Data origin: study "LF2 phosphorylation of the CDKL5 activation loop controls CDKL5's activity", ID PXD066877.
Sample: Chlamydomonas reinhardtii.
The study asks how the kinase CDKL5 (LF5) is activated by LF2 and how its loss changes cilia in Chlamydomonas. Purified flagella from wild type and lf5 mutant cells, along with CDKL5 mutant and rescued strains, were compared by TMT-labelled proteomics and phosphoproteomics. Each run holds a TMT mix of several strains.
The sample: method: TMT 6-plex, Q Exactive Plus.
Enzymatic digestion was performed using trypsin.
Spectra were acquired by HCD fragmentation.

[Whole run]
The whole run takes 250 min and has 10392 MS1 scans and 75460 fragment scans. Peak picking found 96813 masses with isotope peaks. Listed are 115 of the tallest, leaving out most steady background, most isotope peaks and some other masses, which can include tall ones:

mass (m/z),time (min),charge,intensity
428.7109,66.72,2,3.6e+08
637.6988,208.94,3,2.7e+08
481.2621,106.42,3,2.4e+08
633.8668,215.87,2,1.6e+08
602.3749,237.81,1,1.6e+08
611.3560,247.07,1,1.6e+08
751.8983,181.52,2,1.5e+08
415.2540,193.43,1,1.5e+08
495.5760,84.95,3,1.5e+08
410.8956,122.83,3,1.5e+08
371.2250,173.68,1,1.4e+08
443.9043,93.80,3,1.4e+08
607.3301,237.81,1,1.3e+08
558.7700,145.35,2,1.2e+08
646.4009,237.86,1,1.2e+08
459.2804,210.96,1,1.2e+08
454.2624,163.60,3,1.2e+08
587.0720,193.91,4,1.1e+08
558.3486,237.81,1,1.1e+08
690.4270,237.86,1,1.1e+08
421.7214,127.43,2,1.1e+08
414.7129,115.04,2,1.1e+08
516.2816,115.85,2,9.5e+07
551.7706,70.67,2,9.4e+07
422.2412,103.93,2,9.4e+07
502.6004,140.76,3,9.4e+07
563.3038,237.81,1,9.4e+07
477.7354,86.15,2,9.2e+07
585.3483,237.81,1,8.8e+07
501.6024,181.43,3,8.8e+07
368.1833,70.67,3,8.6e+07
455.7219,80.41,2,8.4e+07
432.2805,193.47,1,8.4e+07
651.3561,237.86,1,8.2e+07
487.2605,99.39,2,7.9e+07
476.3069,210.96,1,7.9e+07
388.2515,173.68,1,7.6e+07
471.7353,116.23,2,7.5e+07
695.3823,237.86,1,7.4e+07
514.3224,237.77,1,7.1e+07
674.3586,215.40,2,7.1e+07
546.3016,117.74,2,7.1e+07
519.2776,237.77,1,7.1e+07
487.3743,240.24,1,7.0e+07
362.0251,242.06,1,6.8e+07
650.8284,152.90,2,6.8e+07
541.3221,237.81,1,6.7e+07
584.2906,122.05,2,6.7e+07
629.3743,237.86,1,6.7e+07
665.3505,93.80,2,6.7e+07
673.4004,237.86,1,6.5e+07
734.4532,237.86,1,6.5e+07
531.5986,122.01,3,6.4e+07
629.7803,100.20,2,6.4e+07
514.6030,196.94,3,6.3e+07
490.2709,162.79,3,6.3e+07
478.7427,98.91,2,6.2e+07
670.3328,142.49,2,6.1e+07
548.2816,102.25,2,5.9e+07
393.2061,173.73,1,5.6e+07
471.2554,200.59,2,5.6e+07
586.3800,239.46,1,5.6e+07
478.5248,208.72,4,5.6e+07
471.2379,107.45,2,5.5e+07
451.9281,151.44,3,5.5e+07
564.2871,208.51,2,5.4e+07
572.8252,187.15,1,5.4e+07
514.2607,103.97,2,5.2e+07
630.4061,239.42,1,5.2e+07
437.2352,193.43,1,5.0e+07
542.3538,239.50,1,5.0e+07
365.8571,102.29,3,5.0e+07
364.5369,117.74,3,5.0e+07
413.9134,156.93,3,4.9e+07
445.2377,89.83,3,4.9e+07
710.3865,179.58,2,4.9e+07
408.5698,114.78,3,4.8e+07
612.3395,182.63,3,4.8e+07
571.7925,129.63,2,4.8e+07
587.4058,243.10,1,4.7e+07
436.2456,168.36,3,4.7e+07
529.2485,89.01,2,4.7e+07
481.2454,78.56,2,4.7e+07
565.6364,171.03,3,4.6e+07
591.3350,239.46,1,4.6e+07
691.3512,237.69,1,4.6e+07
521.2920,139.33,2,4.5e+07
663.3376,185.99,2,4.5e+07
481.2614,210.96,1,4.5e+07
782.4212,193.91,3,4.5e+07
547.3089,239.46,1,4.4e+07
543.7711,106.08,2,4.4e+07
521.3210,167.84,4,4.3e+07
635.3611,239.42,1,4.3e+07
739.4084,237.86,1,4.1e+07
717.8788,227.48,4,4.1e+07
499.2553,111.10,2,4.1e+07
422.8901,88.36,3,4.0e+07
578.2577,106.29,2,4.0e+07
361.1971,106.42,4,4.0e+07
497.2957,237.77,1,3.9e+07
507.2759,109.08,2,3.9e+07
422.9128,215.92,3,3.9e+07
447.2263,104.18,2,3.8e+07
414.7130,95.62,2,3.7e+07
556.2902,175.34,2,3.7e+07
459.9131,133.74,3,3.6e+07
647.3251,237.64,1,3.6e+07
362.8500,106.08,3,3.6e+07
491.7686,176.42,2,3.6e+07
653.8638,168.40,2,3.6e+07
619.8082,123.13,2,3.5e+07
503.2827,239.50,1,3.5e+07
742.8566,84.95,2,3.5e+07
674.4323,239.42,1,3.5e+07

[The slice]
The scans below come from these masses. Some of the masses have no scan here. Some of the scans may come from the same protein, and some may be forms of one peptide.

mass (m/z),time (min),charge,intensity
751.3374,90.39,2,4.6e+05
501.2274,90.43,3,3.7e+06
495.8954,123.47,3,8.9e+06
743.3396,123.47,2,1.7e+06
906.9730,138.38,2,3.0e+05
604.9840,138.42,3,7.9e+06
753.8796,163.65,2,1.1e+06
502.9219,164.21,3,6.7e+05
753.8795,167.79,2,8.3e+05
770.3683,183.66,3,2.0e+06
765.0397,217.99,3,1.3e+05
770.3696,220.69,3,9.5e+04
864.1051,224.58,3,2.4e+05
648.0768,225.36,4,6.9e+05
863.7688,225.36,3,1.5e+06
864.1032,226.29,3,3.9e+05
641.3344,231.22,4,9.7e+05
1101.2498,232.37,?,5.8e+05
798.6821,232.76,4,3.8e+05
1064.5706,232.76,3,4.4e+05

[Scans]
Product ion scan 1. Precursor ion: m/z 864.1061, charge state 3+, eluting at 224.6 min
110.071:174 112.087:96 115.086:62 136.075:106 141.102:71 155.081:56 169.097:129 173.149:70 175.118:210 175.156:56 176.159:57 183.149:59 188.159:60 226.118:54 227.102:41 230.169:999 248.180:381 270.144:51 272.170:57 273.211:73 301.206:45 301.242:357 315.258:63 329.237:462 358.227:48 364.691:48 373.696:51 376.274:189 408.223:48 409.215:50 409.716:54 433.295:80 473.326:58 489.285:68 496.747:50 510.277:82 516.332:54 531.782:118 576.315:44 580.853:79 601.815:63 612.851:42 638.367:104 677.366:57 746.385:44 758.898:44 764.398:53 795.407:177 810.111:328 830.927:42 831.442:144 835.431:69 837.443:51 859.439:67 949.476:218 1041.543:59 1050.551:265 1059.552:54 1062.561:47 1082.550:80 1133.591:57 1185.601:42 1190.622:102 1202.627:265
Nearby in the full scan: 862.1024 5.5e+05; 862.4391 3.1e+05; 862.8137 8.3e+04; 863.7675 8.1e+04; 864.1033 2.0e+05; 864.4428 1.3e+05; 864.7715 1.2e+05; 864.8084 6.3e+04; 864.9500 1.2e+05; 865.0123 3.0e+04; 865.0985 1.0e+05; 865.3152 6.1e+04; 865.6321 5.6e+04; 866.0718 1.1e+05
What each peak is:
- imm(H), 110.071
- imm(R-17), 112.087
- y1, 175.118
- cleaved tag, 230.169
- b3, 489.285
- y9-98(2+), 496.747
- y4, 510.277
- b4, 576.315
- y11-98(2+), 601.815
- b5, 677.366
- b6-18, 746.385
- b6, 764.398
- y7, 795.407
- b7, 835.431
- b8, 949.476
- b9, 1062.561
- b10, 1133.591
- b11, 1190.622
- y11-98, 1202.627
Assignment: [TMT6plex]-TSASTSANLAGVPLS[Phospho]QPSTPTHR at M+1 (confidence 0.95)

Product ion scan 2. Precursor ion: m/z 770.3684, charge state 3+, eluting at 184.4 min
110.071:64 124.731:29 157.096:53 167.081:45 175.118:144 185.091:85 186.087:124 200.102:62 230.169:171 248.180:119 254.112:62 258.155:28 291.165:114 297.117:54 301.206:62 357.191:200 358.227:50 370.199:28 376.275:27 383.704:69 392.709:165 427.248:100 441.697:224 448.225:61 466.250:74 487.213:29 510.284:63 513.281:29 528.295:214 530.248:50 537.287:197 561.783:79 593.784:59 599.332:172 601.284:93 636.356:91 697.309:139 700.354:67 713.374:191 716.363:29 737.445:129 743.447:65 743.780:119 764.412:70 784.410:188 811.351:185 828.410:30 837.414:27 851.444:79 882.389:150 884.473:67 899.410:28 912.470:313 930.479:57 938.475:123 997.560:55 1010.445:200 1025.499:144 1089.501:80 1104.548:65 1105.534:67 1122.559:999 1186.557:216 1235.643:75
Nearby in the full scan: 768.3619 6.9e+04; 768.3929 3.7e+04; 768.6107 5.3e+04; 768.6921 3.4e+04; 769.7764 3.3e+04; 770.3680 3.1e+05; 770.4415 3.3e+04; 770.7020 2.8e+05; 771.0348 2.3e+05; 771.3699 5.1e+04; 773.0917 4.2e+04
What each peak is:
- imm(H), 110.071
- y1, 175.118
- cleaved tag, 230.169
- y2-64, 258.155
- b1, 301.206
- b2, 358.227
- b3-98, 427.248
- y4-64, 466.250
- int. PSSSQ, 487.213
- b4-98, 528.295
- y4, 530.248
- y5-64, 537.287
- y11-64(2+), 561.783
- y11(2+), 593.784
- b5-98, 599.332
- y5, 601.284
- y6-64, 636.356
- b5, 697.309
- y6, 700.354
- b6-98, 713.374
- y7-64, 764.412
- b7-98, 784.410
- b6, 811.351
- y7, 828.410
- y8-64, 851.444
- b7, 882.389
- b8-98, 912.470
- y9-64, 938.475
- b8, 1010.445
- y10, 1089.501
- y11-64, 1122.559
- y11, 1186.557
- y12-64, 1235.643
Assignment: [TMT6plex]-AGS[Phospho]TANAQLPSSSQVAAHM[Oxidation]R (confidence 0.90); [TMT6plex]-AGST[Phospho]ANAQLPSSSQVAAHM[Oxidation]R (confidence 0.10)

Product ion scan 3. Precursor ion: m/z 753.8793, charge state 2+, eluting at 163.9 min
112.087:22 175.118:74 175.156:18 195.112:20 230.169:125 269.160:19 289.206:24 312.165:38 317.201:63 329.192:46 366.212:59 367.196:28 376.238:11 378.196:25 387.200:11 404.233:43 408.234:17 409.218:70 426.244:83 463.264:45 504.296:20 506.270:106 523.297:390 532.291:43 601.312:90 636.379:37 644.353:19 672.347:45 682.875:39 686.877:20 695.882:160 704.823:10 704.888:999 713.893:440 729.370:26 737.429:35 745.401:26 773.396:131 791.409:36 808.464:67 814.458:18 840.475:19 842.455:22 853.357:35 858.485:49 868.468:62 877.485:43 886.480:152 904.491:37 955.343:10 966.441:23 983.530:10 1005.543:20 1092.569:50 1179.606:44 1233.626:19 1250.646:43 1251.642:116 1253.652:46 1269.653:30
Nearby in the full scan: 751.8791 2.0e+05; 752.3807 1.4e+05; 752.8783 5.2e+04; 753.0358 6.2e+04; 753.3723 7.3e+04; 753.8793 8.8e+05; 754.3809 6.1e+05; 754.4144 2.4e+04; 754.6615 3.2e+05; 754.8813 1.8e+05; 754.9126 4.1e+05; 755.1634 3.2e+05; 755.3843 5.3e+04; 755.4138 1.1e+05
What each peak is:
- imm(R-17), 112.087
- y1, 175.118
- int. PP, 195.112
- cleaved tag, 230.169
- a1, 289.206
- y3-17, 312.165
- b1, 317.201
- y3, 329.192
- a2, 376.238
- b2, 404.233
- y4-18, 408.234
- y4-17, 409.218
- y4, 426.244
- a3, 504.296
- y5-17, 506.270
- y5, 523.297
- b3, 532.291
- b4-98, 601.312
- y6, 636.379
- b5-98, 672.347
- parent-98(2+), 704.888
- y7, 737.429
- b6-98, 773.396
- y8, 808.464
- b6-18, 853.357
- y9-98, 877.485
- b7-98, 886.480
- b7-18, 966.441
- b8-98, 983.530
- y10-98, 1005.543
- y11-98, 1092.569
Assignment: [TMT6plex]-SSQS[Phospho]ATLPPPGR (confidence 0.99)

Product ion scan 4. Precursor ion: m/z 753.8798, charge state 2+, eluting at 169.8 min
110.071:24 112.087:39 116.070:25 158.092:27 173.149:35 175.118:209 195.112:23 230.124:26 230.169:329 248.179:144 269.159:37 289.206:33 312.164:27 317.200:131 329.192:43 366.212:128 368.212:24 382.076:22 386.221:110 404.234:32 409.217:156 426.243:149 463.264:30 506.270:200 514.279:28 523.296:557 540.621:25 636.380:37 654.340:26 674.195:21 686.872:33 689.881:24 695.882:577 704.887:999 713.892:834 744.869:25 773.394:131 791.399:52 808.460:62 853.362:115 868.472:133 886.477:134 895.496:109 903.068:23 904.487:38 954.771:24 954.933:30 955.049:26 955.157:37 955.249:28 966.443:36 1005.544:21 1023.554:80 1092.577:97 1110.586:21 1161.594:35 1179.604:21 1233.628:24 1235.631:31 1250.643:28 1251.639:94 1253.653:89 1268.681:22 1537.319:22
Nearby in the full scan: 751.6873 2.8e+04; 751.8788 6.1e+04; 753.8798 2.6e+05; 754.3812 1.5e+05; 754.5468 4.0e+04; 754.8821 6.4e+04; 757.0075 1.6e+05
Same precursor as scan 3, but 6 min later. A modification may sit on another residue here, which would move the fragments between the two sites. The peaks in common include scan 3's b1, y1, y3, y4, y5, y6 and y8.
What each peak is:
- imm(R-17), 112.087
- y1-17, 158.092
- y1, 175.118
- int. PP, 195.112
- cleaved tag, 230.169
- a1, 289.206
- y3-17, 312.164
- b1, 317.200
- y3, 329.192
- b2-98, 386.221
- y4-17, 409.217
- y4, 426.243
- y5-17, 506.270
- b3-98, 514.279
- y5, 523.296
- y6, 636.380
- parent-98(2+), 704.887
- parent-18(2+), 744.869
- b6-98, 773.394
- y8, 808.460
- b6-18, 853.362
- b7-98, 886.477
- y9, 895.496
- b7-18, 966.443
- y10-18, 1005.544
- y10, 1023.554
- y11-98, 1092.577
Assignment: [TMT6plex]-SS[Phospho]QSATLPPPGR (confidence 0.85); [TMT6plex]-S[Phospho]SQSATLPPPGR (confidence 0.10)

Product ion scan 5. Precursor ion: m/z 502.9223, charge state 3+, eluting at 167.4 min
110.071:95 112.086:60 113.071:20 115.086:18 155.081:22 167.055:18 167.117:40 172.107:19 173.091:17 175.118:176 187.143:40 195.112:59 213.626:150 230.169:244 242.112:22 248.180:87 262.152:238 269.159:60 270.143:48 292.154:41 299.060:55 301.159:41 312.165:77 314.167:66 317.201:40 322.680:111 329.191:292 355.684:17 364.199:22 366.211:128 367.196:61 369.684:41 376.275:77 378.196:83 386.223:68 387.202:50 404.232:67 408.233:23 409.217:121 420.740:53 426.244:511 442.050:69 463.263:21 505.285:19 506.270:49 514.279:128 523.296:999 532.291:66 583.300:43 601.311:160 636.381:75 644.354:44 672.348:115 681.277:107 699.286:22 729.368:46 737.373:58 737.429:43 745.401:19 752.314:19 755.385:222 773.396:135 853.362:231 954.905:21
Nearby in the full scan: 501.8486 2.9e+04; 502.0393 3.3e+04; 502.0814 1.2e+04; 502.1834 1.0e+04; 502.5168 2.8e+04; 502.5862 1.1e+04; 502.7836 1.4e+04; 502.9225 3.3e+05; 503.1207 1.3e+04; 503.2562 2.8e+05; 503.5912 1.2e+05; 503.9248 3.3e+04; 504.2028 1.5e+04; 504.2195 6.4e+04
Same neutral mass as scan 4, at another charge, but 2 min earlier. A modification may sit on another residue here, which would move the fragments between the two sites. Recurring here: that scan's b1, y1, y3, y4, y5 and y6.
What each peak is:
- imm(R-17), 112.086
- int. PG, 155.081
- int. PP-28, 167.117
- int. AT, 173.091
- y1, 175.118
- int. PP, 195.112
- y4(2+), 213.626
- cleaved tag, 230.169
- y5(2+), 262.152
- y3-17, 312.165
- b1, 317.201
- y3, 329.191
- b2-18, 386.223
- b2, 404.232
- y4-18, 408.233
- y4-17, 409.217
- y4, 426.244
- y5-17, 506.270
- b3-18, 514.279
- y5, 523.296
- b3, 532.291
- b4-98, 601.311
- y6, 636.381
- b5-98, 672.348
- b4-18, 681.277
- b4, 699.286
- y7, 737.429
- b5-18, 752.314
- b6-98, 773.396
- b6-18, 853.362
Assignment: [TMT6plex]-SSQS[Phospho]ATLPPPGR (confidence 0.80); [TMT6plex]-SS[Phospho]QSATLPPPGR (confidence 0.15)

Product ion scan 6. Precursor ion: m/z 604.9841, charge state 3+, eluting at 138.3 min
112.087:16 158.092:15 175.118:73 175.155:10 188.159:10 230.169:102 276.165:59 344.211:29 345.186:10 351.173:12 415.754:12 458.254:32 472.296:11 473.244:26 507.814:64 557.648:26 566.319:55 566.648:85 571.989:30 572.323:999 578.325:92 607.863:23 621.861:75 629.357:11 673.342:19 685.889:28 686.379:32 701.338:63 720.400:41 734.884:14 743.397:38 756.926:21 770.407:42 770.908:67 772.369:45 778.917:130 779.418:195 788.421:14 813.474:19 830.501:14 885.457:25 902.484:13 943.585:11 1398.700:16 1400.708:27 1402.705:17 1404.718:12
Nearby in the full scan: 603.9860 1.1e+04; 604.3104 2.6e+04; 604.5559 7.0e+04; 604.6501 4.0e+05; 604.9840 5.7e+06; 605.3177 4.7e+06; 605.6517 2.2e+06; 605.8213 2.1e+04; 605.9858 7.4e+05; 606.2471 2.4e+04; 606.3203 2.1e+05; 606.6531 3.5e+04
What each peak is:
- imm(R-17), 112.087
- y1-17, 158.092
- y1, 175.118
- cleaved tag, 230.169
- y2, 276.165
- b1, 344.211
- y3-98, 345.186
- y5-98(2+), 415.754
- b2, 458.254
- y6-98(2+), 472.296
- y4-98, 473.244
- y7-98(2+), 507.814
- parent-98(3+), 572.323
- b7(2+), 621.861
- y9-98(2+), 629.357
- a4, 673.342
- b8(2+), 685.889
- y10-98(2+), 686.379
- b4, 701.338
- b9-98(2+), 720.400
- b5, 772.369
- y5-98, 830.501
- b6, 885.457
- y6-98, 943.585
Assignment: [TMT6plex]-NNNEALK[TMT6plex]QS[Phospho]TR (confidence 0.98)

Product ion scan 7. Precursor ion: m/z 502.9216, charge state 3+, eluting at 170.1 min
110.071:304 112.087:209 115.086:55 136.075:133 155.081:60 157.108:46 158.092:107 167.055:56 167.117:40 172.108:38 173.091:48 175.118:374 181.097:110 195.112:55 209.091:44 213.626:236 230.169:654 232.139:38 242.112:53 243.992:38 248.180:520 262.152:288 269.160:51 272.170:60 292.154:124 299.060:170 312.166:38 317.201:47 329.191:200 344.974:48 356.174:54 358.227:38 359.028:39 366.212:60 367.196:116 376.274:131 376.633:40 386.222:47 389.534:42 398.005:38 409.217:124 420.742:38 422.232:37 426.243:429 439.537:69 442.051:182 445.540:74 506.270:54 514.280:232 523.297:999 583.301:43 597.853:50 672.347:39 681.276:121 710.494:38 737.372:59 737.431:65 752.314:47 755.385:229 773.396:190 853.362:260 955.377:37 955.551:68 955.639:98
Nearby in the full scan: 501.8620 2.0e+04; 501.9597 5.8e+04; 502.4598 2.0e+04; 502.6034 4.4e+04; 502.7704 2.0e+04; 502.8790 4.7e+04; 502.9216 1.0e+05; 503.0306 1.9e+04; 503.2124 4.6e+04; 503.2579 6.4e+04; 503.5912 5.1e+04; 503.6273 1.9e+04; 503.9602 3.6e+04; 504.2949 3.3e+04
Same neutral mass as scan 3, at another charge, but 6 min later. A modification may sit on another residue here, which would move the fragments between the two sites. The peaks in common include that scan's b1, y1, y3, y4, y5 and y7.
What each peak is:
- imm(R-17), 112.087
- int. PG, 155.081
- y1-18, 157.108
- y1-17, 158.092
- int. PP-28, 167.117
- int. AT, 173.091
- y1, 175.118
- int. PP, 195.112
- y4(2+), 213.626
- cleaved tag, 230.169
- y2, 232.139
- y5(2+), 262.152
- y3-17, 312.166
- b1, 317.201
- y3, 329.191
- b2-98, 386.222
- y4-17, 409.217
- y4, 426.243
- y5-17, 506.270
- b3-98, 514.280
- y5, 523.297
- b5-98, 672.347
- b4-18, 681.276
- y7, 737.431
- b5-18, 752.314
- b6-98, 773.396
- b6-18, 853.362
Assignment: [TMT6plex]-SS[Phospho]QSATLPPPGR (confidence 0.95)

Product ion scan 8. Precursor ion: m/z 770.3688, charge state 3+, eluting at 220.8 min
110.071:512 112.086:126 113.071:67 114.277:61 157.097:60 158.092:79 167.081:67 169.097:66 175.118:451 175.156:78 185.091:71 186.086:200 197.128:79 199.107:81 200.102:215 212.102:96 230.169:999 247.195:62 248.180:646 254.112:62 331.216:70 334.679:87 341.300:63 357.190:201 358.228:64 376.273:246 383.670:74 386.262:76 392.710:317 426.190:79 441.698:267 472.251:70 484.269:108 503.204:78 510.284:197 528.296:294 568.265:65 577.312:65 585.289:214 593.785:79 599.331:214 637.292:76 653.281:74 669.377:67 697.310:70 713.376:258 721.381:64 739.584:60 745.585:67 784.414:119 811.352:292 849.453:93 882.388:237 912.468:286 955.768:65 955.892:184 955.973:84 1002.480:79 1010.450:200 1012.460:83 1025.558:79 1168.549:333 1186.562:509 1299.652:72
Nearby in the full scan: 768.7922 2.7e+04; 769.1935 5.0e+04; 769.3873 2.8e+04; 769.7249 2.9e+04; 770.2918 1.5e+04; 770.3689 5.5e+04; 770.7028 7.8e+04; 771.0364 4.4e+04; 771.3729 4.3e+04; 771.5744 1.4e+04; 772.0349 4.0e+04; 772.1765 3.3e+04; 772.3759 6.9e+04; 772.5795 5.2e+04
Same precursor as scan 2, but 36 min later. Recurring here: that scan's b2, b5, b6, b7, b8, y1, y11 and y11(2+).
What each peak is:
- imm(H), 110.071
- imm(R-17), 112.086
- int. PS-28, 157.097
- y1-17, 158.092
- int. PS-18, 167.081
- y1, 175.118
- int. PS, 185.091
- int. AN, 186.086
- int. AQ, 200.102
- cleaved tag, 230.169
- b2, 358.228
- b4-98, 528.296
- y11(2+), 593.785
- b5-98, 599.331
- b5, 697.310
- b6-98, 713.376
- b7-98, 784.414
- b6, 811.352
- b7, 882.388
- b8-98, 912.468
- y9, 1002.480
- b8, 1010.450
- b9-98, 1025.558
- y11-18, 1168.549
- y11, 1186.562
- y12, 1299.652
Assignment: [TMT6plex]-AGS[Phospho]TANAQLPSSSQVAAHM[Oxidation]R (confidence 0.50); [TMT6plex]-AGST[Phospho]ANAQLPSSSQVAAHM[Oxidation]R (confidence 0.45)

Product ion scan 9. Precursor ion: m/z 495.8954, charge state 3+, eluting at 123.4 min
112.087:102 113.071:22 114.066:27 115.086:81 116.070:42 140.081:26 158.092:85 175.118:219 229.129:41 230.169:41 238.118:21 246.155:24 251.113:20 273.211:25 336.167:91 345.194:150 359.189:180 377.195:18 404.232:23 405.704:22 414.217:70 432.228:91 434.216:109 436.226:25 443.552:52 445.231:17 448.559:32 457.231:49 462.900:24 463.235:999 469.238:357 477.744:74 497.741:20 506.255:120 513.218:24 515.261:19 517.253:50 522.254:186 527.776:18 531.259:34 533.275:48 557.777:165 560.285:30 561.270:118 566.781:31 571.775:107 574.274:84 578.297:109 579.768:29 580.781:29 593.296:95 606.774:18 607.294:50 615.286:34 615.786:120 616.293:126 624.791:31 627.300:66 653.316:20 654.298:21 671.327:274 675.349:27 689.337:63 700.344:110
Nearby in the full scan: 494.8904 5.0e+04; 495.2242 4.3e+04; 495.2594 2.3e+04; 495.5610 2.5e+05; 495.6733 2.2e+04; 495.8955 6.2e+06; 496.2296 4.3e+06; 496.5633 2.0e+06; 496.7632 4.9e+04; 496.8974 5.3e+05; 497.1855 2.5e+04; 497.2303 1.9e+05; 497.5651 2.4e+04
What each peak is:
- imm(R-17), 112.087
- y1-17, 158.092
- y1, 175.118
- y2-17, 229.129
- cleaved tag, 230.169
- y2, 246.155
- y7-98(2+), 336.167
- b1, 345.194
- b4(2+), 359.189
- y3, 377.195
- a2, 404.232
- b2-18, 414.217
- b2, 432.228
- y4, 434.216
- b6(2+), 436.226
- parent-98(3+), 463.235
- b7-98(2+), 477.744
- b8-98(2+), 506.255
- y5-98, 517.253
- y10-98(2+), 522.254
- a3, 533.275
- b3, 561.270
- b9-98(2+), 571.775
- y6-98, 574.274
- b10-98(2+), 607.294
- y7-98, 671.327
- b4-17, 700.344
Assignment: [TMT6plex]-DSERPGT[Phospho]GMAR (confidence 0.99)

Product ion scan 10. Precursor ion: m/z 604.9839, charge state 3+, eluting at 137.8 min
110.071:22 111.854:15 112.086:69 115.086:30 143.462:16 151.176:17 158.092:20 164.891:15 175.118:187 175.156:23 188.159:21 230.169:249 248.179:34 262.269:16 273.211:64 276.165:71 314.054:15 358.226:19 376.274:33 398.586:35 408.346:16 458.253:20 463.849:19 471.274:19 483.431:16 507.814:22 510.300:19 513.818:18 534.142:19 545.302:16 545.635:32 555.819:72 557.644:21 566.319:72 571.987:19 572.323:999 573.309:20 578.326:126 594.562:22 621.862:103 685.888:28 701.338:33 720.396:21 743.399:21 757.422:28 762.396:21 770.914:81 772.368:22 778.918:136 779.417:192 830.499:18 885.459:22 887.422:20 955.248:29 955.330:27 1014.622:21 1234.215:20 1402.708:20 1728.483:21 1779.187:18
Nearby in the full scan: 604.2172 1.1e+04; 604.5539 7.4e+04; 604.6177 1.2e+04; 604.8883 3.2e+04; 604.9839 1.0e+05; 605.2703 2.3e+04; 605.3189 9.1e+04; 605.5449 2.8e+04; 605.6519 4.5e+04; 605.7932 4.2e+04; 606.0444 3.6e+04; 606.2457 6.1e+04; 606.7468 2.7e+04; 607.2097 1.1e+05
The same precursor as scan 6. Recurring here: that scan's b2, b4, b5, b6, b7(2+), b8(2+), y1 and y2.
What each peak is:
- imm(R-17), 112.086
- y1-17, 158.092
- y1, 175.118
- cleaved tag, 230.169
- y2, 276.165
- b2, 458.253
- y7-98(2+), 507.814
- parent-98(3+), 572.323
- b7(2+), 621.862
- b8(2+), 685.888
- b4, 701.338
- b9-98(2+), 720.396
- b5, 772.368
- y5-98, 830.499
- b6, 885.459
- y7-98, 1014.622
Assignment: [TMT6plex]-NNNEALK[TMT6plex]QS[Phospho]TR (confidence 0.98)

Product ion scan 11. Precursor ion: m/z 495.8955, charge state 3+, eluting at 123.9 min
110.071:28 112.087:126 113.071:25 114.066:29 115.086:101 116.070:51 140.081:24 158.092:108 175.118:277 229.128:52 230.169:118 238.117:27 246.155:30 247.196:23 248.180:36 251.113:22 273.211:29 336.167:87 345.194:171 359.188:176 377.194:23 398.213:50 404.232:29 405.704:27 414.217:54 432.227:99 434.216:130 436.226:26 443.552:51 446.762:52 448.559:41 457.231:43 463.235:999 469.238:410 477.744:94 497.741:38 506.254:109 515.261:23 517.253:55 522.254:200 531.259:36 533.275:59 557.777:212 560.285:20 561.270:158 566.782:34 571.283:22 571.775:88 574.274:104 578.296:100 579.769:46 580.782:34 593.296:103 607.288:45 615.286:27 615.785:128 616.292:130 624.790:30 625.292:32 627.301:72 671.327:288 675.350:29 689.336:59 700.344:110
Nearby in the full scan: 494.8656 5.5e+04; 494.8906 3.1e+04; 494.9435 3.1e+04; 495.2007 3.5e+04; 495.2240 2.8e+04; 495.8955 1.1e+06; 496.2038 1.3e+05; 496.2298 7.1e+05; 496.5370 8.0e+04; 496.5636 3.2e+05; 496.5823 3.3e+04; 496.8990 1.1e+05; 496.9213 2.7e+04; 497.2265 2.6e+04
Same precursor as scan 9. Recurring here: that scan's b2, b3, b4(2+), b6(2+), y1, y2, y3 and y4.
What each peak is:
- imm(R-17), 112.087
- y1-17, 158.092
- y1, 175.118
- y2-17, 229.128
- cleaved tag, 230.169
- y2, 246.155
- y7-98(2+), 336.167
- b1, 345.194
- b4(2+), 359.188
- y3, 377.194
- a2, 404.232
- b2-18, 414.217
- b2, 432.227
- y4, 434.216
- b6(2+), 436.226
- parent-98(3+), 463.235
- b7-98(2+), 477.744
- b8-98(2+), 506.254
- y5-98, 517.253
- y10-98(2+), 522.254
- a3, 533.275
- b3, 561.270
- b9-98(2+), 571.775
- y6-98, 574.274
- b10-98(2+), 607.288
- y7-98, 671.327
- b4-17, 700.344
Assignment: [TMT6plex]-DSERPGT[Phospho]GMAR (confidence 0.99)

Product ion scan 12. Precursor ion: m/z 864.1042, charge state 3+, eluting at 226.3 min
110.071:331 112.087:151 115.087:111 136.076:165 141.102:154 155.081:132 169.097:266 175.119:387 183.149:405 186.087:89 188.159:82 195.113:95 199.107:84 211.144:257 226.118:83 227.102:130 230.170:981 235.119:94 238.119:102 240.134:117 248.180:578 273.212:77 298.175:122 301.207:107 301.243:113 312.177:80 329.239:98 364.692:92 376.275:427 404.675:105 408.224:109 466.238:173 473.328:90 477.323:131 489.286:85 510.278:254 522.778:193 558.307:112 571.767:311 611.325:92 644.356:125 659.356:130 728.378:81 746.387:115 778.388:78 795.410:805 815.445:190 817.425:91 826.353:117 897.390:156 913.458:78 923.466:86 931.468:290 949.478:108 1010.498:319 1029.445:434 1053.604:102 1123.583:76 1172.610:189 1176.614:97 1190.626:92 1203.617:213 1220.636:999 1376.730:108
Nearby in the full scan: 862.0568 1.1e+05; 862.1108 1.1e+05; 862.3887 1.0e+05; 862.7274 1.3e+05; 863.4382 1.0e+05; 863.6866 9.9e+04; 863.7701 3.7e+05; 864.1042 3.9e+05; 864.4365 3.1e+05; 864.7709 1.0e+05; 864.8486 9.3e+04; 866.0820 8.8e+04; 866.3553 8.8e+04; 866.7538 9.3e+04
What each peak is:
- imm(H), 110.071
- imm(R-17), 112.087
- y1, 175.119
- int. PL-28, 183.149
- int. AN, 186.087
- int. TP, 199.107
- int. PL, 211.144
- int. QP, 226.118
- cleaved tag, 230.170
- int. PLS, 298.175
- y2, 312.177
- b3, 489.286
- y4, 510.278
- b4-98, 558.307
- y5, 611.325
- b5-98, 659.356
- b6-98, 746.387
- y7-17, 778.388
- y7, 795.410
- b7-98, 817.425
- b6-18, 826.353
- b7-18, 897.390
- y8, 923.466
- b8-98, 931.468
- y9, 1010.498
- b8, 1029.445
- y10, 1123.583
- b11-98, 1172.610
- y11-17, 1203.617
- y11, 1220.636
- y13, 1376.730
Assignment: [TMT6plex]-TSAS[Phospho]TSANLAGVPLSQPSTPTHR at M+1 (confidence 0.85); [TMT6plex]-T[Phospho]SASTSANLAGVPLSQPSTPTHR at M+1 (confidence 0.05)

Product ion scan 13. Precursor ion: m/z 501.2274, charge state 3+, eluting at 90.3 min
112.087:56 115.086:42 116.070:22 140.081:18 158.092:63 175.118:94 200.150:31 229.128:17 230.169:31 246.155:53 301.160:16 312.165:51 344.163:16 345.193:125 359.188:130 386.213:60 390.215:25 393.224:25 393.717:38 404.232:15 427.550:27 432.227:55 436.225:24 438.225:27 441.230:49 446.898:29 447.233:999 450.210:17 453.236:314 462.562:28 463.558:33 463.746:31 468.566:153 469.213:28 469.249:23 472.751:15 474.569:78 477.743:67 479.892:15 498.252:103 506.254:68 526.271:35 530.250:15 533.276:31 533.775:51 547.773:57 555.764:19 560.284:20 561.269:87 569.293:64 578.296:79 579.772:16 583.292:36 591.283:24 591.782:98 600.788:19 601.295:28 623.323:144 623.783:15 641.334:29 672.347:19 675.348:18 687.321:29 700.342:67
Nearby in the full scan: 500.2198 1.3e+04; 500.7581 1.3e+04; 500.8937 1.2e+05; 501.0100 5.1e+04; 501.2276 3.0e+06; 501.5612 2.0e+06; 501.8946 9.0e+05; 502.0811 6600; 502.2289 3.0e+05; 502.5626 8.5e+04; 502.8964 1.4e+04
Against scan 11, the neutral mass is about 16.00 Da heavier. Shared peaks include that scan's b1, b2, b3, b4(2+), b6(2+), y1 and y2. Shifted by that mass: that scan's y4 to 450.210.
What each peak is:
- imm(R-17), 112.087
- y1-17, 158.092
- y1, 175.118
- y2-17, 229.128
- cleaved tag, 230.169
- y2, 246.155
- y7-98(2+), 344.163
- b1, 345.193
- b4(2+), 359.188
- y4-64, 386.213
- a2, 404.232
- b2, 432.227
- b6(2+), 436.225
- y4, 450.210
- parent-98(3+), 468.566
- b7-98(2+), 477.743
- parent-64(3+), 479.892
- b8-98(2+), 506.254
- y10-98(2+), 530.250
- a3, 533.276
- b3, 561.269
- b9-98(2+), 579.772
- y7-98, 687.321
- b4-17, 700.342
Assignment: [TMT6plex]-DSERPGT[Phospho]GM[Oxidation]AR (confidence 0.99)

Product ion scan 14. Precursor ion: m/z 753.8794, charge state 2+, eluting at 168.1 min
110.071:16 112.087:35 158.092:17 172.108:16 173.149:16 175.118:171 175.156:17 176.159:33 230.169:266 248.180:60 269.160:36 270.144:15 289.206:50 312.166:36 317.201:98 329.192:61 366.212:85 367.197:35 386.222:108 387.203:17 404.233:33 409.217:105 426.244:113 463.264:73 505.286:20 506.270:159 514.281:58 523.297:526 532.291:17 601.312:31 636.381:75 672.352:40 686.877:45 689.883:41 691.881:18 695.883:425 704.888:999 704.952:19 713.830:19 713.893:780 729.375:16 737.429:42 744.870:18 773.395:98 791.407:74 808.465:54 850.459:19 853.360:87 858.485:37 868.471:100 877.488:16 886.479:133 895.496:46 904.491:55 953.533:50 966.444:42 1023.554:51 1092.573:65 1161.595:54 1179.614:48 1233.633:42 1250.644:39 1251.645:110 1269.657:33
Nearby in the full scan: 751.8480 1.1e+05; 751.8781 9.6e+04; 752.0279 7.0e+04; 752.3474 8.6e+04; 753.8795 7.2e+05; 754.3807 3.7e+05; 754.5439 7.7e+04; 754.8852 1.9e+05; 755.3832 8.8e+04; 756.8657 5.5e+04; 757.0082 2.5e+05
The same precursor as scan 3, but 4 min later. A modification may sit on another residue here, which would move the fragments between the two sites. The peaks in common include scan 3's b1, y1, y3, y4, y5, y6, y7 and y8.
What each peak is:
- imm(R-17), 112.087
- y1-17, 158.092
- y1, 175.118
- cleaved tag, 230.169
- a1, 289.206
- y3-17, 312.166
- b1, 317.201
- y3, 329.192
- b2-98, 386.222
- y4-17, 409.217
- y4, 426.244
- y5-17, 506.270
- b3-98, 514.281
- y5, 523.297
- b4-98, 601.312
- y6, 636.381
- b5-98, 672.352
- parent-98(2+), 704.888
- y7, 737.429
- parent-18(2+), 744.870
- b6-98, 773.395
- y8, 808.465
- b6-18, 853.360
- y9-18, 877.488
- b7-98, 886.479
- y9, 895.496
- b7-18, 966.444
- y10, 1023.554
- y11-98, 1092.573
Assignment: [TMT6plex]-SS[Phospho]QSATLPPPGR (confidence 0.60); [TMT6plex]-SSQS[Phospho]ATLPPPGR (confidence 0.40)

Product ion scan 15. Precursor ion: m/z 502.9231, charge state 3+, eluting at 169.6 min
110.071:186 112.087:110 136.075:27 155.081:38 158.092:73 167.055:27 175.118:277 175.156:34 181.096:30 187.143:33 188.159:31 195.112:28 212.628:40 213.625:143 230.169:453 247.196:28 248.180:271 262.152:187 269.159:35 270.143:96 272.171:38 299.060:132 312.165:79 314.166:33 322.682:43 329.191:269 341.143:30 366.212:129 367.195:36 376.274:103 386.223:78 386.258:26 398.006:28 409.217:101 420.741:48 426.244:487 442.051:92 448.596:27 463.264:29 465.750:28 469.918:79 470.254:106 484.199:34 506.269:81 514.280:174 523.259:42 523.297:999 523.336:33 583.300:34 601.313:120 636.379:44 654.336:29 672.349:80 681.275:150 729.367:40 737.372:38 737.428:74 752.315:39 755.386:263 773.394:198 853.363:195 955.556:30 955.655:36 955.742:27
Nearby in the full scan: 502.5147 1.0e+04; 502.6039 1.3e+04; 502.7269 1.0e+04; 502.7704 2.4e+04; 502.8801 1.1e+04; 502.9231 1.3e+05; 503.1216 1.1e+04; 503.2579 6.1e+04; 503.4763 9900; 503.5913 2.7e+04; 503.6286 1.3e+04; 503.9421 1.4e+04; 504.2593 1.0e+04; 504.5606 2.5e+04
The same neutral mass as scan 4, in a different charge state and at about the same time. Shared peaks include scan 4's y1, y3, y4, y5 and y6.
What each peak is:
- imm(R-17), 112.087
- int. PG, 155.081
- y1-17, 158.092
- y1, 175.118
- int. PP, 195.112
- y4(2+), 213.625
- cleaved tag, 230.169
- y5(2+), 262.152
- y3-17, 312.165
- y3, 329.191
- b2-98, 386.223
- y4-17, 409.217
- y4, 426.244
- b2, 484.199
- y5-17, 506.269
- b3-98, 514.280
- y5, 523.297
- b4-98, 601.313
- y6, 636.379
- b5-98, 672.349
- b4-18, 681.275
- y7, 737.428
- b5-18, 752.315
- b6-98, 773.394
- b6-18, 853.363
Assignment: [TMT6plex]-SS[Phospho]QSATLPPPGR (confidence 0.55); [TMT6plex]-S[Phospho]SQSATLPPPGR (confidence 0.45)

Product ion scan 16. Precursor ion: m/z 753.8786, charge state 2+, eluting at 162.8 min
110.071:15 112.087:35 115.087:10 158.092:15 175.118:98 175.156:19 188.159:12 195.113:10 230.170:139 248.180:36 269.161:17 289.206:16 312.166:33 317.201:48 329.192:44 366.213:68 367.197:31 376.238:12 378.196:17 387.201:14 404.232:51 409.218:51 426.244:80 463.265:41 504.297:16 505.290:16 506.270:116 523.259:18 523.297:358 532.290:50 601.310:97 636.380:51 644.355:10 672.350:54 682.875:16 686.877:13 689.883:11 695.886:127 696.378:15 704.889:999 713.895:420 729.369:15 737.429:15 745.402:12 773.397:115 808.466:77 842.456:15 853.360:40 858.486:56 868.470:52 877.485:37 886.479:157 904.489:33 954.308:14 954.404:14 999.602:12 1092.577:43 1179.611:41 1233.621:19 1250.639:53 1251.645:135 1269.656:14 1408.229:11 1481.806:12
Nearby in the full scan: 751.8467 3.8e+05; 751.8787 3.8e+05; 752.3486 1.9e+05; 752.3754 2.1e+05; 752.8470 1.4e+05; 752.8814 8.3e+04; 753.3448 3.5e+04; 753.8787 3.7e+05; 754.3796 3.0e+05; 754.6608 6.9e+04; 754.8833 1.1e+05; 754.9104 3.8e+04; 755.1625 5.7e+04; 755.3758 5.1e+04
Same neutral mass as scan 7, in a different charge state, but 7 min earlier. A modification may sit on another residue here, which would move the fragments between the two sites. Recurring here: scan 7's b1, y1, y3, y4, y5 and y7.
What each peak is:
- imm(R-17), 112.087
- y1-17, 158.092
- y1, 175.118
- int. PP, 195.113
- cleaved tag, 230.170
- a1, 289.206
- y3-17, 312.166
- b1, 317.201
- y3, 329.192
- a2, 376.238
- b2, 404.232
- y4-17, 409.218
- y4, 426.244
- a3, 504.297
- y5-17, 506.270
- y5, 523.297
- b3, 532.290
- b4-98, 601.310
- y6, 636.380
- b5-98, 672.350
- parent-98(2+), 704.889
- y7, 737.429
- b6-98, 773.397
- y8, 808.466
- b6-18, 853.360
- y9-98, 877.485
- b7-98, 886.479
- y11-98, 1092.577
Assignment: [TMT6plex]-SSQS[Phospho]ATLPPPGR (confidence 0.99)

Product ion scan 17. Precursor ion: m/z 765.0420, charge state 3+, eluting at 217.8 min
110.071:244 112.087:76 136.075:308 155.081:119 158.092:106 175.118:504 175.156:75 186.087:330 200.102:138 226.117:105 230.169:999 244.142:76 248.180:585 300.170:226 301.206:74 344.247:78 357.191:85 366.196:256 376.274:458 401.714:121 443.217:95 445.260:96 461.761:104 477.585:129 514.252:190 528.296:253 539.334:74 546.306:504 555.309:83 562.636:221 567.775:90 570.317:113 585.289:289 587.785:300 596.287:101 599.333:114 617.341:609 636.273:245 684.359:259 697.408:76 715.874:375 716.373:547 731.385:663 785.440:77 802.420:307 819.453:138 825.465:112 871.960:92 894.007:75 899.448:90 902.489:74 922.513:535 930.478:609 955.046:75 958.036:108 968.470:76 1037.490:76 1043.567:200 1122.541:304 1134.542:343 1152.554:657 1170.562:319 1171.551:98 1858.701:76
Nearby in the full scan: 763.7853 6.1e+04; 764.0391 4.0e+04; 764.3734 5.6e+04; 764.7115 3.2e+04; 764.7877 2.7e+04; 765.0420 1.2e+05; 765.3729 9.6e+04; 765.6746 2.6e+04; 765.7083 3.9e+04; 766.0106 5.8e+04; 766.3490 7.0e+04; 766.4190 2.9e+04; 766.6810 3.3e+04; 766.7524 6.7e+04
Compared with scan 2, the neutral mass is about 15.98 Da lighter. The peaks in common include scan 2's b1 and y1. Shifted by that mass: scan 2's y6 to 684.359.
What each peak is:
- imm(H), 110.071
- imm(R-17), 112.087
- y1-17, 158.092
- y1, 175.118
- cleaved tag, 230.169
- b1, 301.206
- y3, 443.217
- b3, 445.260
- y4, 514.252
- b4-18, 528.296
- b4, 546.306
- y5, 585.289
- b5-18, 599.333
- b5, 617.341
- y6, 684.359
- b6, 731.385
- b7, 802.420
- y8, 899.448
- a8, 902.489
- b8, 930.478
- y9-98, 968.470
- b9, 1043.567
- y11-98, 1152.554
Assignment: [TMT6plex]-AGSTANAQLPSS[Phospho]SQVAAHMR (confidence 0.70); [TMT6plex]-AGSTANAQLPS[Phospho]SSQVAAHMR (confidence 0.15)

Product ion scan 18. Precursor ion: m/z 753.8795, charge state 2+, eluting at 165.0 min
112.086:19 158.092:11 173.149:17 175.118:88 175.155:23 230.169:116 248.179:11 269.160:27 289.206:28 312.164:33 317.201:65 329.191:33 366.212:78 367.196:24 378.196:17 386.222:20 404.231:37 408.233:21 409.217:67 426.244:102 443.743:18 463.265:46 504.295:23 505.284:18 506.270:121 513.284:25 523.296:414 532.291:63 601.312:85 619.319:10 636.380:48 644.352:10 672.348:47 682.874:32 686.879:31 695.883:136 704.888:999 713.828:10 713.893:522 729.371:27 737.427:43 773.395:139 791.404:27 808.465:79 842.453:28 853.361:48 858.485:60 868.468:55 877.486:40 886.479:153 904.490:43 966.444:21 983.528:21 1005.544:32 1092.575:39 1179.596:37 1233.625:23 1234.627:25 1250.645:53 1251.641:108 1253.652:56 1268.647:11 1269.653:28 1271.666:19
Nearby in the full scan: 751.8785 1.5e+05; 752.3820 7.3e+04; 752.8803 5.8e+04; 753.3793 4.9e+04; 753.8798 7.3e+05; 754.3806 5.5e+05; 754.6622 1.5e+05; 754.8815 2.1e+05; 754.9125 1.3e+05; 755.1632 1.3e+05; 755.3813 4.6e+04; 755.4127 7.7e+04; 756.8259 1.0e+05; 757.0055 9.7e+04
Same precursor as scan 3. Recurring here: that scan's b3, y1, y3, y4, y5, y6, y7 and y8.
What each peak is:
- imm(R-17), 112.086
- y1-17, 158.092
- y1, 175.118
- cleaved tag, 230.169
- a1, 289.206
- y3-17, 312.164
- b1, 317.201
- y3, 329.191
- b2-18, 386.222
- b2, 404.231
- y4-18, 408.233
- y4-17, 409.217
- y4, 426.244
- a3, 504.295
- y5-17, 506.270
- y5, 523.296
- b3, 532.291
- b4-98, 601.312
- y6, 636.380
- b5-98, 672.348
- parent-98(2+), 704.888
- y7, 737.427
- b6-98, 773.395
- y8, 808.465
- b6-18, 853.361
- y9-98, 877.486
- b7-98, 886.479
- b7-18, 966.444
- b8-98, 983.528
- y10-98, 1005.544
- y11-98, 1092.575
Assignment: [TMT6plex]-SSQS[Phospho]ATLPPPGR (confidence 0.99)

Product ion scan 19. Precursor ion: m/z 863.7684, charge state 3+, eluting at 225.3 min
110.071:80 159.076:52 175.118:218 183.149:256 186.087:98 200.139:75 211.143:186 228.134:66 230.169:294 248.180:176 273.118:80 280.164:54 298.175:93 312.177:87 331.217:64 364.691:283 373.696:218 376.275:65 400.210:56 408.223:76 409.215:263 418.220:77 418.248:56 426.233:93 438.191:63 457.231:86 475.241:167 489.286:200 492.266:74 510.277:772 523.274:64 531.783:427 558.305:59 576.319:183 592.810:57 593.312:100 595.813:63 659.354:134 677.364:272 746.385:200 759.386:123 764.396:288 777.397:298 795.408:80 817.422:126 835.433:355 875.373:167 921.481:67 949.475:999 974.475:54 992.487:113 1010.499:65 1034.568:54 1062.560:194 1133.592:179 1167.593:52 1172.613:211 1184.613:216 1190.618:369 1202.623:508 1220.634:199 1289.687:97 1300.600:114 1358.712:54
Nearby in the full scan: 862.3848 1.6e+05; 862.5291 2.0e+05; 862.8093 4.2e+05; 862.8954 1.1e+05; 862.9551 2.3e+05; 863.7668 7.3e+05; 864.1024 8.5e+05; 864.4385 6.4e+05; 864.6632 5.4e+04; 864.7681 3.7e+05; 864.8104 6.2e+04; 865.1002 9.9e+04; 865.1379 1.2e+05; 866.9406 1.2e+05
What each peak is:
- imm(H), 110.071
- int. SA, 159.076
- y1, 175.118
- int. PL-28, 183.149
- int. AN, 186.087
- int. NL-28, 200.139
- int. PL, 211.143
- int. NL, 228.134
- cleaved tag, 230.169
- int. SAN, 273.118
- int. PLS-18, 280.164
- int. PLS, 298.175
- y2, 312.177
- b1, 331.217
- b2, 418.248
- int. PLSQ, 426.233
- y7(2+), 438.191
- b3, 489.286
- y4-18, 492.266
- y4, 510.277
- b4-18, 558.305
- b4, 576.319
- y5-98, 593.312
- b5-18, 659.354
- b5, 677.364
- b6-18, 746.385
- b6, 764.396
- y7-98, 777.397
- b7-18, 817.422
- b7, 835.433
- y7, 875.373
- a8, 921.481
- b8, 949.475
- y9-98, 992.487
- a9, 1034.568
- b9, 1062.560
- b10, 1133.592
- b11-18, 1172.613
- b11, 1190.618
- y11-98, 1202.623
- b12, 1289.687
- y11, 1300.600
- y13-98, 1358.712
Assignment: [TMT6plex]-TSASTSANLAGVPLSQPST[Phospho]PTHR (confidence 0.95)

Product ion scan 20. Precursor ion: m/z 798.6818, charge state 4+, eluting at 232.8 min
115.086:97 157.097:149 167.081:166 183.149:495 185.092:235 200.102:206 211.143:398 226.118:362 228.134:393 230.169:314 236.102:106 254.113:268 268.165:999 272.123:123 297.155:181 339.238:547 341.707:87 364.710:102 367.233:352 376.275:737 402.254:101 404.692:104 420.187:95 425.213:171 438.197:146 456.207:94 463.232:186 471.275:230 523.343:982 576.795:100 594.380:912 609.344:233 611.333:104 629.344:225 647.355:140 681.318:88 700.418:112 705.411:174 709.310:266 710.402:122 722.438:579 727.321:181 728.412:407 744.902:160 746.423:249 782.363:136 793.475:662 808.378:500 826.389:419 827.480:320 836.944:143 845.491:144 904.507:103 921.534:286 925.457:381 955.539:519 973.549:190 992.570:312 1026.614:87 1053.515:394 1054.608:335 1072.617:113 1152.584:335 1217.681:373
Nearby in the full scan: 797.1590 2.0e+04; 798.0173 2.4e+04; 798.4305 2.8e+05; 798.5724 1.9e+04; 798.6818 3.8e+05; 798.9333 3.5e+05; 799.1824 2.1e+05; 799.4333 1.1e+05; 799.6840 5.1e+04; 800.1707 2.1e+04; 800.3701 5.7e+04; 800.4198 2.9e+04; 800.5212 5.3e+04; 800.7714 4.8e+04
What each peak is:
- int. GV, 157.097
- int. PS-18, 167.081
- int. PL-28, 183.149
- int. PS, 185.092
- int. QA, 200.102
- int. PL, 211.143
- int. PQ, 226.118
- int. VQ, 228.134
- cleaved tag, 230.169
- int. SPS-18, 254.113
- int. PLG, 268.165
- int. SPS, 272.123
- int. PQA, 297.155
- int. VPLG, 367.233
- y1, 376.275
- b2, 402.254
- int. PQAQ, 425.213
- int. PSPSS, 456.207
- b3-98, 471.275
- y2, 523.343
- y3, 594.380
- y9(2+), 609.344
- b5-98, 629.344
- y4-17, 705.411
- b5-18, 709.310
- y4, 722.438
- b5, 727.321
- b6-98, 728.412
- y12(2+), 744.902
- y5, 793.475
- b6-18, 808.378
- b6, 826.389
- b7-98, 827.480
- y14(2+), 836.944
- y6-17, 904.507
- y6, 921.534
- b7, 925.457
- b8-98, 955.539
- y7, 992.570
- b8, 1053.515
- b9-98, 1054.608
- b9, 1152.584
- y9, 1217.681
Assignment: [TMT6plex]-TAS[Phospho]GTVVQVPLGVPSPSSPQAQAQAFK[TMT6plex] at M+1 (confidence 0.95)

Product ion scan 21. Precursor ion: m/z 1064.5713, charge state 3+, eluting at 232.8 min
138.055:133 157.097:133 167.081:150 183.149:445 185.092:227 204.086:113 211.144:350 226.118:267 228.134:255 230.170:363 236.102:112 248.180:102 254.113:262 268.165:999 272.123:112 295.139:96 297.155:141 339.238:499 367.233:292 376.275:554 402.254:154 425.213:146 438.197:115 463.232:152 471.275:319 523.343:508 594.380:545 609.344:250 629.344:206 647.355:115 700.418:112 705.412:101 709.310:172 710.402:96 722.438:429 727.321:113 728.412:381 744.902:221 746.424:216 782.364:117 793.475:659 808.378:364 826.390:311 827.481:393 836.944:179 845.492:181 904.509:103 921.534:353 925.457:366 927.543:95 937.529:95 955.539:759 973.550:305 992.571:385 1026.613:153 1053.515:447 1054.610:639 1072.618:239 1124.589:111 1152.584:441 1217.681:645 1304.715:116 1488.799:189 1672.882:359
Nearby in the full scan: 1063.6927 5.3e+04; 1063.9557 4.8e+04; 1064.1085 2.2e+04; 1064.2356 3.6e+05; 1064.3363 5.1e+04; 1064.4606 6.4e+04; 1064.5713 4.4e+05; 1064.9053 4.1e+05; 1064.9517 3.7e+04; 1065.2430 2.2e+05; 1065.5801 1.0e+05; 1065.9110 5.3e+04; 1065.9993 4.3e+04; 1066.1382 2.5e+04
What each peak is:
- int. GV, 157.097
- int. PS-18, 167.081
- int. PL-28, 183.149
- int. PS, 185.092
- int. PL, 211.144
- int. PQ, 226.118
- int. VQ, 228.134
- cleaved tag, 230.170
- int. SPS-18, 254.113
- int. PLG, 268.165
- int. SPS, 272.123
- int. PQA, 297.155
- int. VPLG, 367.233
- y1, 376.275
- b2, 402.254
- int. PQAQ, 425.213
- b3-98, 471.275
- y2, 523.343
- y3, 594.380
- y9(2+), 609.344
- b5-98, 629.344
- y4-17, 705.412
- b5-18, 709.310
- y4, 722.438
- b5, 727.321
- b6-98, 728.412
- y12(2+), 744.902
- y5, 793.475
- b6-18, 808.378
- b6, 826.390
- b7-98, 827.481
- y14(2+), 836.944
- y6-17, 904.509
- y6, 921.534
- b7, 925.457
- b8-98, 955.539
- y7, 992.571
- b8, 1053.515
- b9-98, 1054.610
- a9, 1124.589
- b9, 1152.584
- y9, 1217.681
- y10, 1304.715
- y12, 1488.799
- y14, 1672.882
Assignment: [TMT6plex]-TAS[Phospho]GTVVQVPLGVPSPSSPQAQAQAFK[TMT6plex] at M+1 (confidence 0.95)

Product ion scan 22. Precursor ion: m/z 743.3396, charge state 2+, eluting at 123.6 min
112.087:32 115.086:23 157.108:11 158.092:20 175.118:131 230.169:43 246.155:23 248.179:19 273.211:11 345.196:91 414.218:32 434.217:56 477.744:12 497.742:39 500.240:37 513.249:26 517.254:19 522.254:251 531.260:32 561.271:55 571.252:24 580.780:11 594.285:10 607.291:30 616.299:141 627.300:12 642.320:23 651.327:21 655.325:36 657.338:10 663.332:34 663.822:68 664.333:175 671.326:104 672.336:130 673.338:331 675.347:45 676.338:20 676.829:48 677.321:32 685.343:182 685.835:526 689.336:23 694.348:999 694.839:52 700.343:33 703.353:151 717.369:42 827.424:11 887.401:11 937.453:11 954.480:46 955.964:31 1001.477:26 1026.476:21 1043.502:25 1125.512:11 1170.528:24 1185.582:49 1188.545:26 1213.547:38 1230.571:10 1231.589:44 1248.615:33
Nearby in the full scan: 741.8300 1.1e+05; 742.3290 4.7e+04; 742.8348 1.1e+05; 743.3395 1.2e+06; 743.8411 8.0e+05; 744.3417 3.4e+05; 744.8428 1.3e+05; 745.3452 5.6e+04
Same neutral mass as scan 11, in a different charge state and at about the same time. Shared peaks include that scan's b1, b3, y1, y2 and y4.
What each peak is:
- imm(R-17), 112.087
- y1-18, 157.108
- y1-17, 158.092
- y1, 175.118
- cleaved tag, 230.169
- y2, 246.155
- b1, 345.196
- b2-18, 414.218
- y4, 434.217
- b7-98(2+), 477.744
- y5-98, 517.254
- y10-98(2+), 522.254
- b3, 561.271
- b10-98(2+), 607.291
- y7-98, 671.326
- parent-98(2+), 694.348
- b4-17, 700.343
- b4, 717.369
- y8-98, 827.424
- b7-98, 954.480
- y10-98, 1043.502
Assignment: [TMT6plex]-DSERPGT[Phospho]GMAR (confidence 0.99)

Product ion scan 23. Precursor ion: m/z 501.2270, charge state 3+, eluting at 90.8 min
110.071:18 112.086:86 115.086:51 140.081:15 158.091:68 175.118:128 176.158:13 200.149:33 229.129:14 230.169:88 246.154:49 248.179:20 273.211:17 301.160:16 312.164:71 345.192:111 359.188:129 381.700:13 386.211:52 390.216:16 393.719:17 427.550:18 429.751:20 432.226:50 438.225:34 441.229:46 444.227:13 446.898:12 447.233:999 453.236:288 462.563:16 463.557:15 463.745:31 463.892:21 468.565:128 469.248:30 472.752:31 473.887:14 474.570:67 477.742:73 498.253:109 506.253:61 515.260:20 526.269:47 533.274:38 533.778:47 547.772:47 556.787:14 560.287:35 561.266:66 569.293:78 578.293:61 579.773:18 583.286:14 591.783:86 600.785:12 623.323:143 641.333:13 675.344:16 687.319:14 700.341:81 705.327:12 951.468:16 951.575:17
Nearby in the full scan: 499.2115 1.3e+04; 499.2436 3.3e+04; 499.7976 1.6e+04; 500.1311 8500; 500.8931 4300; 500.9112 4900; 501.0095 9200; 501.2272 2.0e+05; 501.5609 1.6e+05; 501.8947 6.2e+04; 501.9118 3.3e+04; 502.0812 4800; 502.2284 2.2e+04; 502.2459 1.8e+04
Same precursor as scan 13. The peaks in common include scan 13's b1, b2, b3, b4(2+), y1 and y2.
What each peak is:
- imm(R-17), 112.086
- y1-17, 158.091
- y1, 175.118
- y2-17, 229.129
- cleaved tag, 230.169
- y2, 246.154
- b1, 345.192
- b4(2+), 359.188
- y4-64, 386.211
- b2, 432.226
- parent-98(3+), 468.565
- b7-98(2+), 477.742
- b8-98(2+), 506.253
- a3, 533.274
- b3, 561.266
- b9-98(2+), 579.773
- y7-98, 687.319
- b4-17, 700.341
Assignment: [TMT6plex]-DSERPGT[Phospho]GM[Oxidation]AR (confidence 0.99)

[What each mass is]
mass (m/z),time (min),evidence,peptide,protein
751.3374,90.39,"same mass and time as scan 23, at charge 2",[TMT6plex]-DSERPGT[Phospho]GM[Oxidation]AR,EF-hand domain-containing protein (A8IJV3)
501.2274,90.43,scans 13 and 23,[TMT6plex]-DSERPGT[Phospho]GM[Oxidation]AR,EF-hand domain-containing protein (A8IJV3)
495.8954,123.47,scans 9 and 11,[TMT6plex]-DSERPGT[Phospho]GMAR,EF-hand domain-containing protein (A8IJV3)
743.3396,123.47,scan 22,[TMT6plex]-DSERPGT[Phospho]GMAR,EF-hand domain-containing protein (A8IJV3)
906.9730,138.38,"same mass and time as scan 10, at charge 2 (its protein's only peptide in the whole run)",[TMT6plex]-NNNEALK[TMT6plex]QS[Phospho]TR,CrCDPK1 (rests on one peptide)
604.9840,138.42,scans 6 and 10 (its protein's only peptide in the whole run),[TMT6plex]-NNNEALK[TMT6plex]QS[Phospho]TR,CrCDPK1 (rests on one peptide)
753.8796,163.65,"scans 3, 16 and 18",[TMT6plex]-SSQS[Phospho]ATLPPPGR,EF-hand domain-containing protein (A8IJV3)
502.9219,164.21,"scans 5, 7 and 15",[TMT6plex]-SS[Phospho]QSATLPPPGR,EF-hand domain-containing protein (A8IJV3)
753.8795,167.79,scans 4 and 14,[TMT6plex]-SS[Phospho]QSATLPPPGR (site uncertain),EF-hand domain-containing protein (A8IJV3)
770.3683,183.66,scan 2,[TMT6plex]-AGS[Phospho]TANAQLPSSSQVAAHM[Oxidation]R (site uncertain),EF-hand domain-containing protein (A8IJV3)
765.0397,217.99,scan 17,[TMT6plex]-AGSTANAQLPSS[Phospho]SQVAAHMR (site uncertain),EF-hand domain-containing protein (A8IJV3)
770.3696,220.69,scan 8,[TMT6plex]-AGS[Phospho]TANAQLPSSSQVAAHM[Oxidation]R (site uncertain),EF-hand domain-containing protein (A8IJV3)
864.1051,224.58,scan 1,[TMT6plex]-TSASTSANLAGVPLS[Phospho]QPSTPTHR at M+1,EF-hand domain-containing protein (A8IJV3)
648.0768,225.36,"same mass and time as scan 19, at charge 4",[TMT6plex]-TSASTSANLAGVPLSQPST[Phospho]PTHR,EF-hand domain-containing protein (A8IJV3)
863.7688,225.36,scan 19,[TMT6plex]-TSASTSANLAGVPLSQPST[Phospho]PTHR,EF-hand domain-containing protein (A8IJV3)
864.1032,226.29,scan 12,[TMT6plex]-TSAS[Phospho]TSANLAGVPLSQPSTPTHR at M+1 (site uncertain),EF-hand domain-containing protein (A8IJV3)
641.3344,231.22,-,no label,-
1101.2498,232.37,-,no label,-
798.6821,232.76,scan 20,[TMT6plex]-TAS[Phospho]GTVVQVPLGVPSPSSPQAQAQAFK[TMT6plex] at M+1,EF-hand domain-containing protein (A8IJV3)
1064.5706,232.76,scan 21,[TMT6plex]-TAS[Phospho]GTVVQVPLGVPSPSSPQAQAQAFK[TMT6plex] at M+1,EF-hand domain-containing protein (A8IJV3)

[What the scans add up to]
- Scans 1, 2, 3, 4, 5, 7, 8, 9, 11, 12, 13, 14, 15, 16, 17, 18, 19, 20, 21, 22 and 23: 5 peptides of EF-hand domain-containing protein (CHLRE_12g505250v5, A8IJV3). These scans cover residues 101-123, 179-210 and 220-257 of its 459 residues.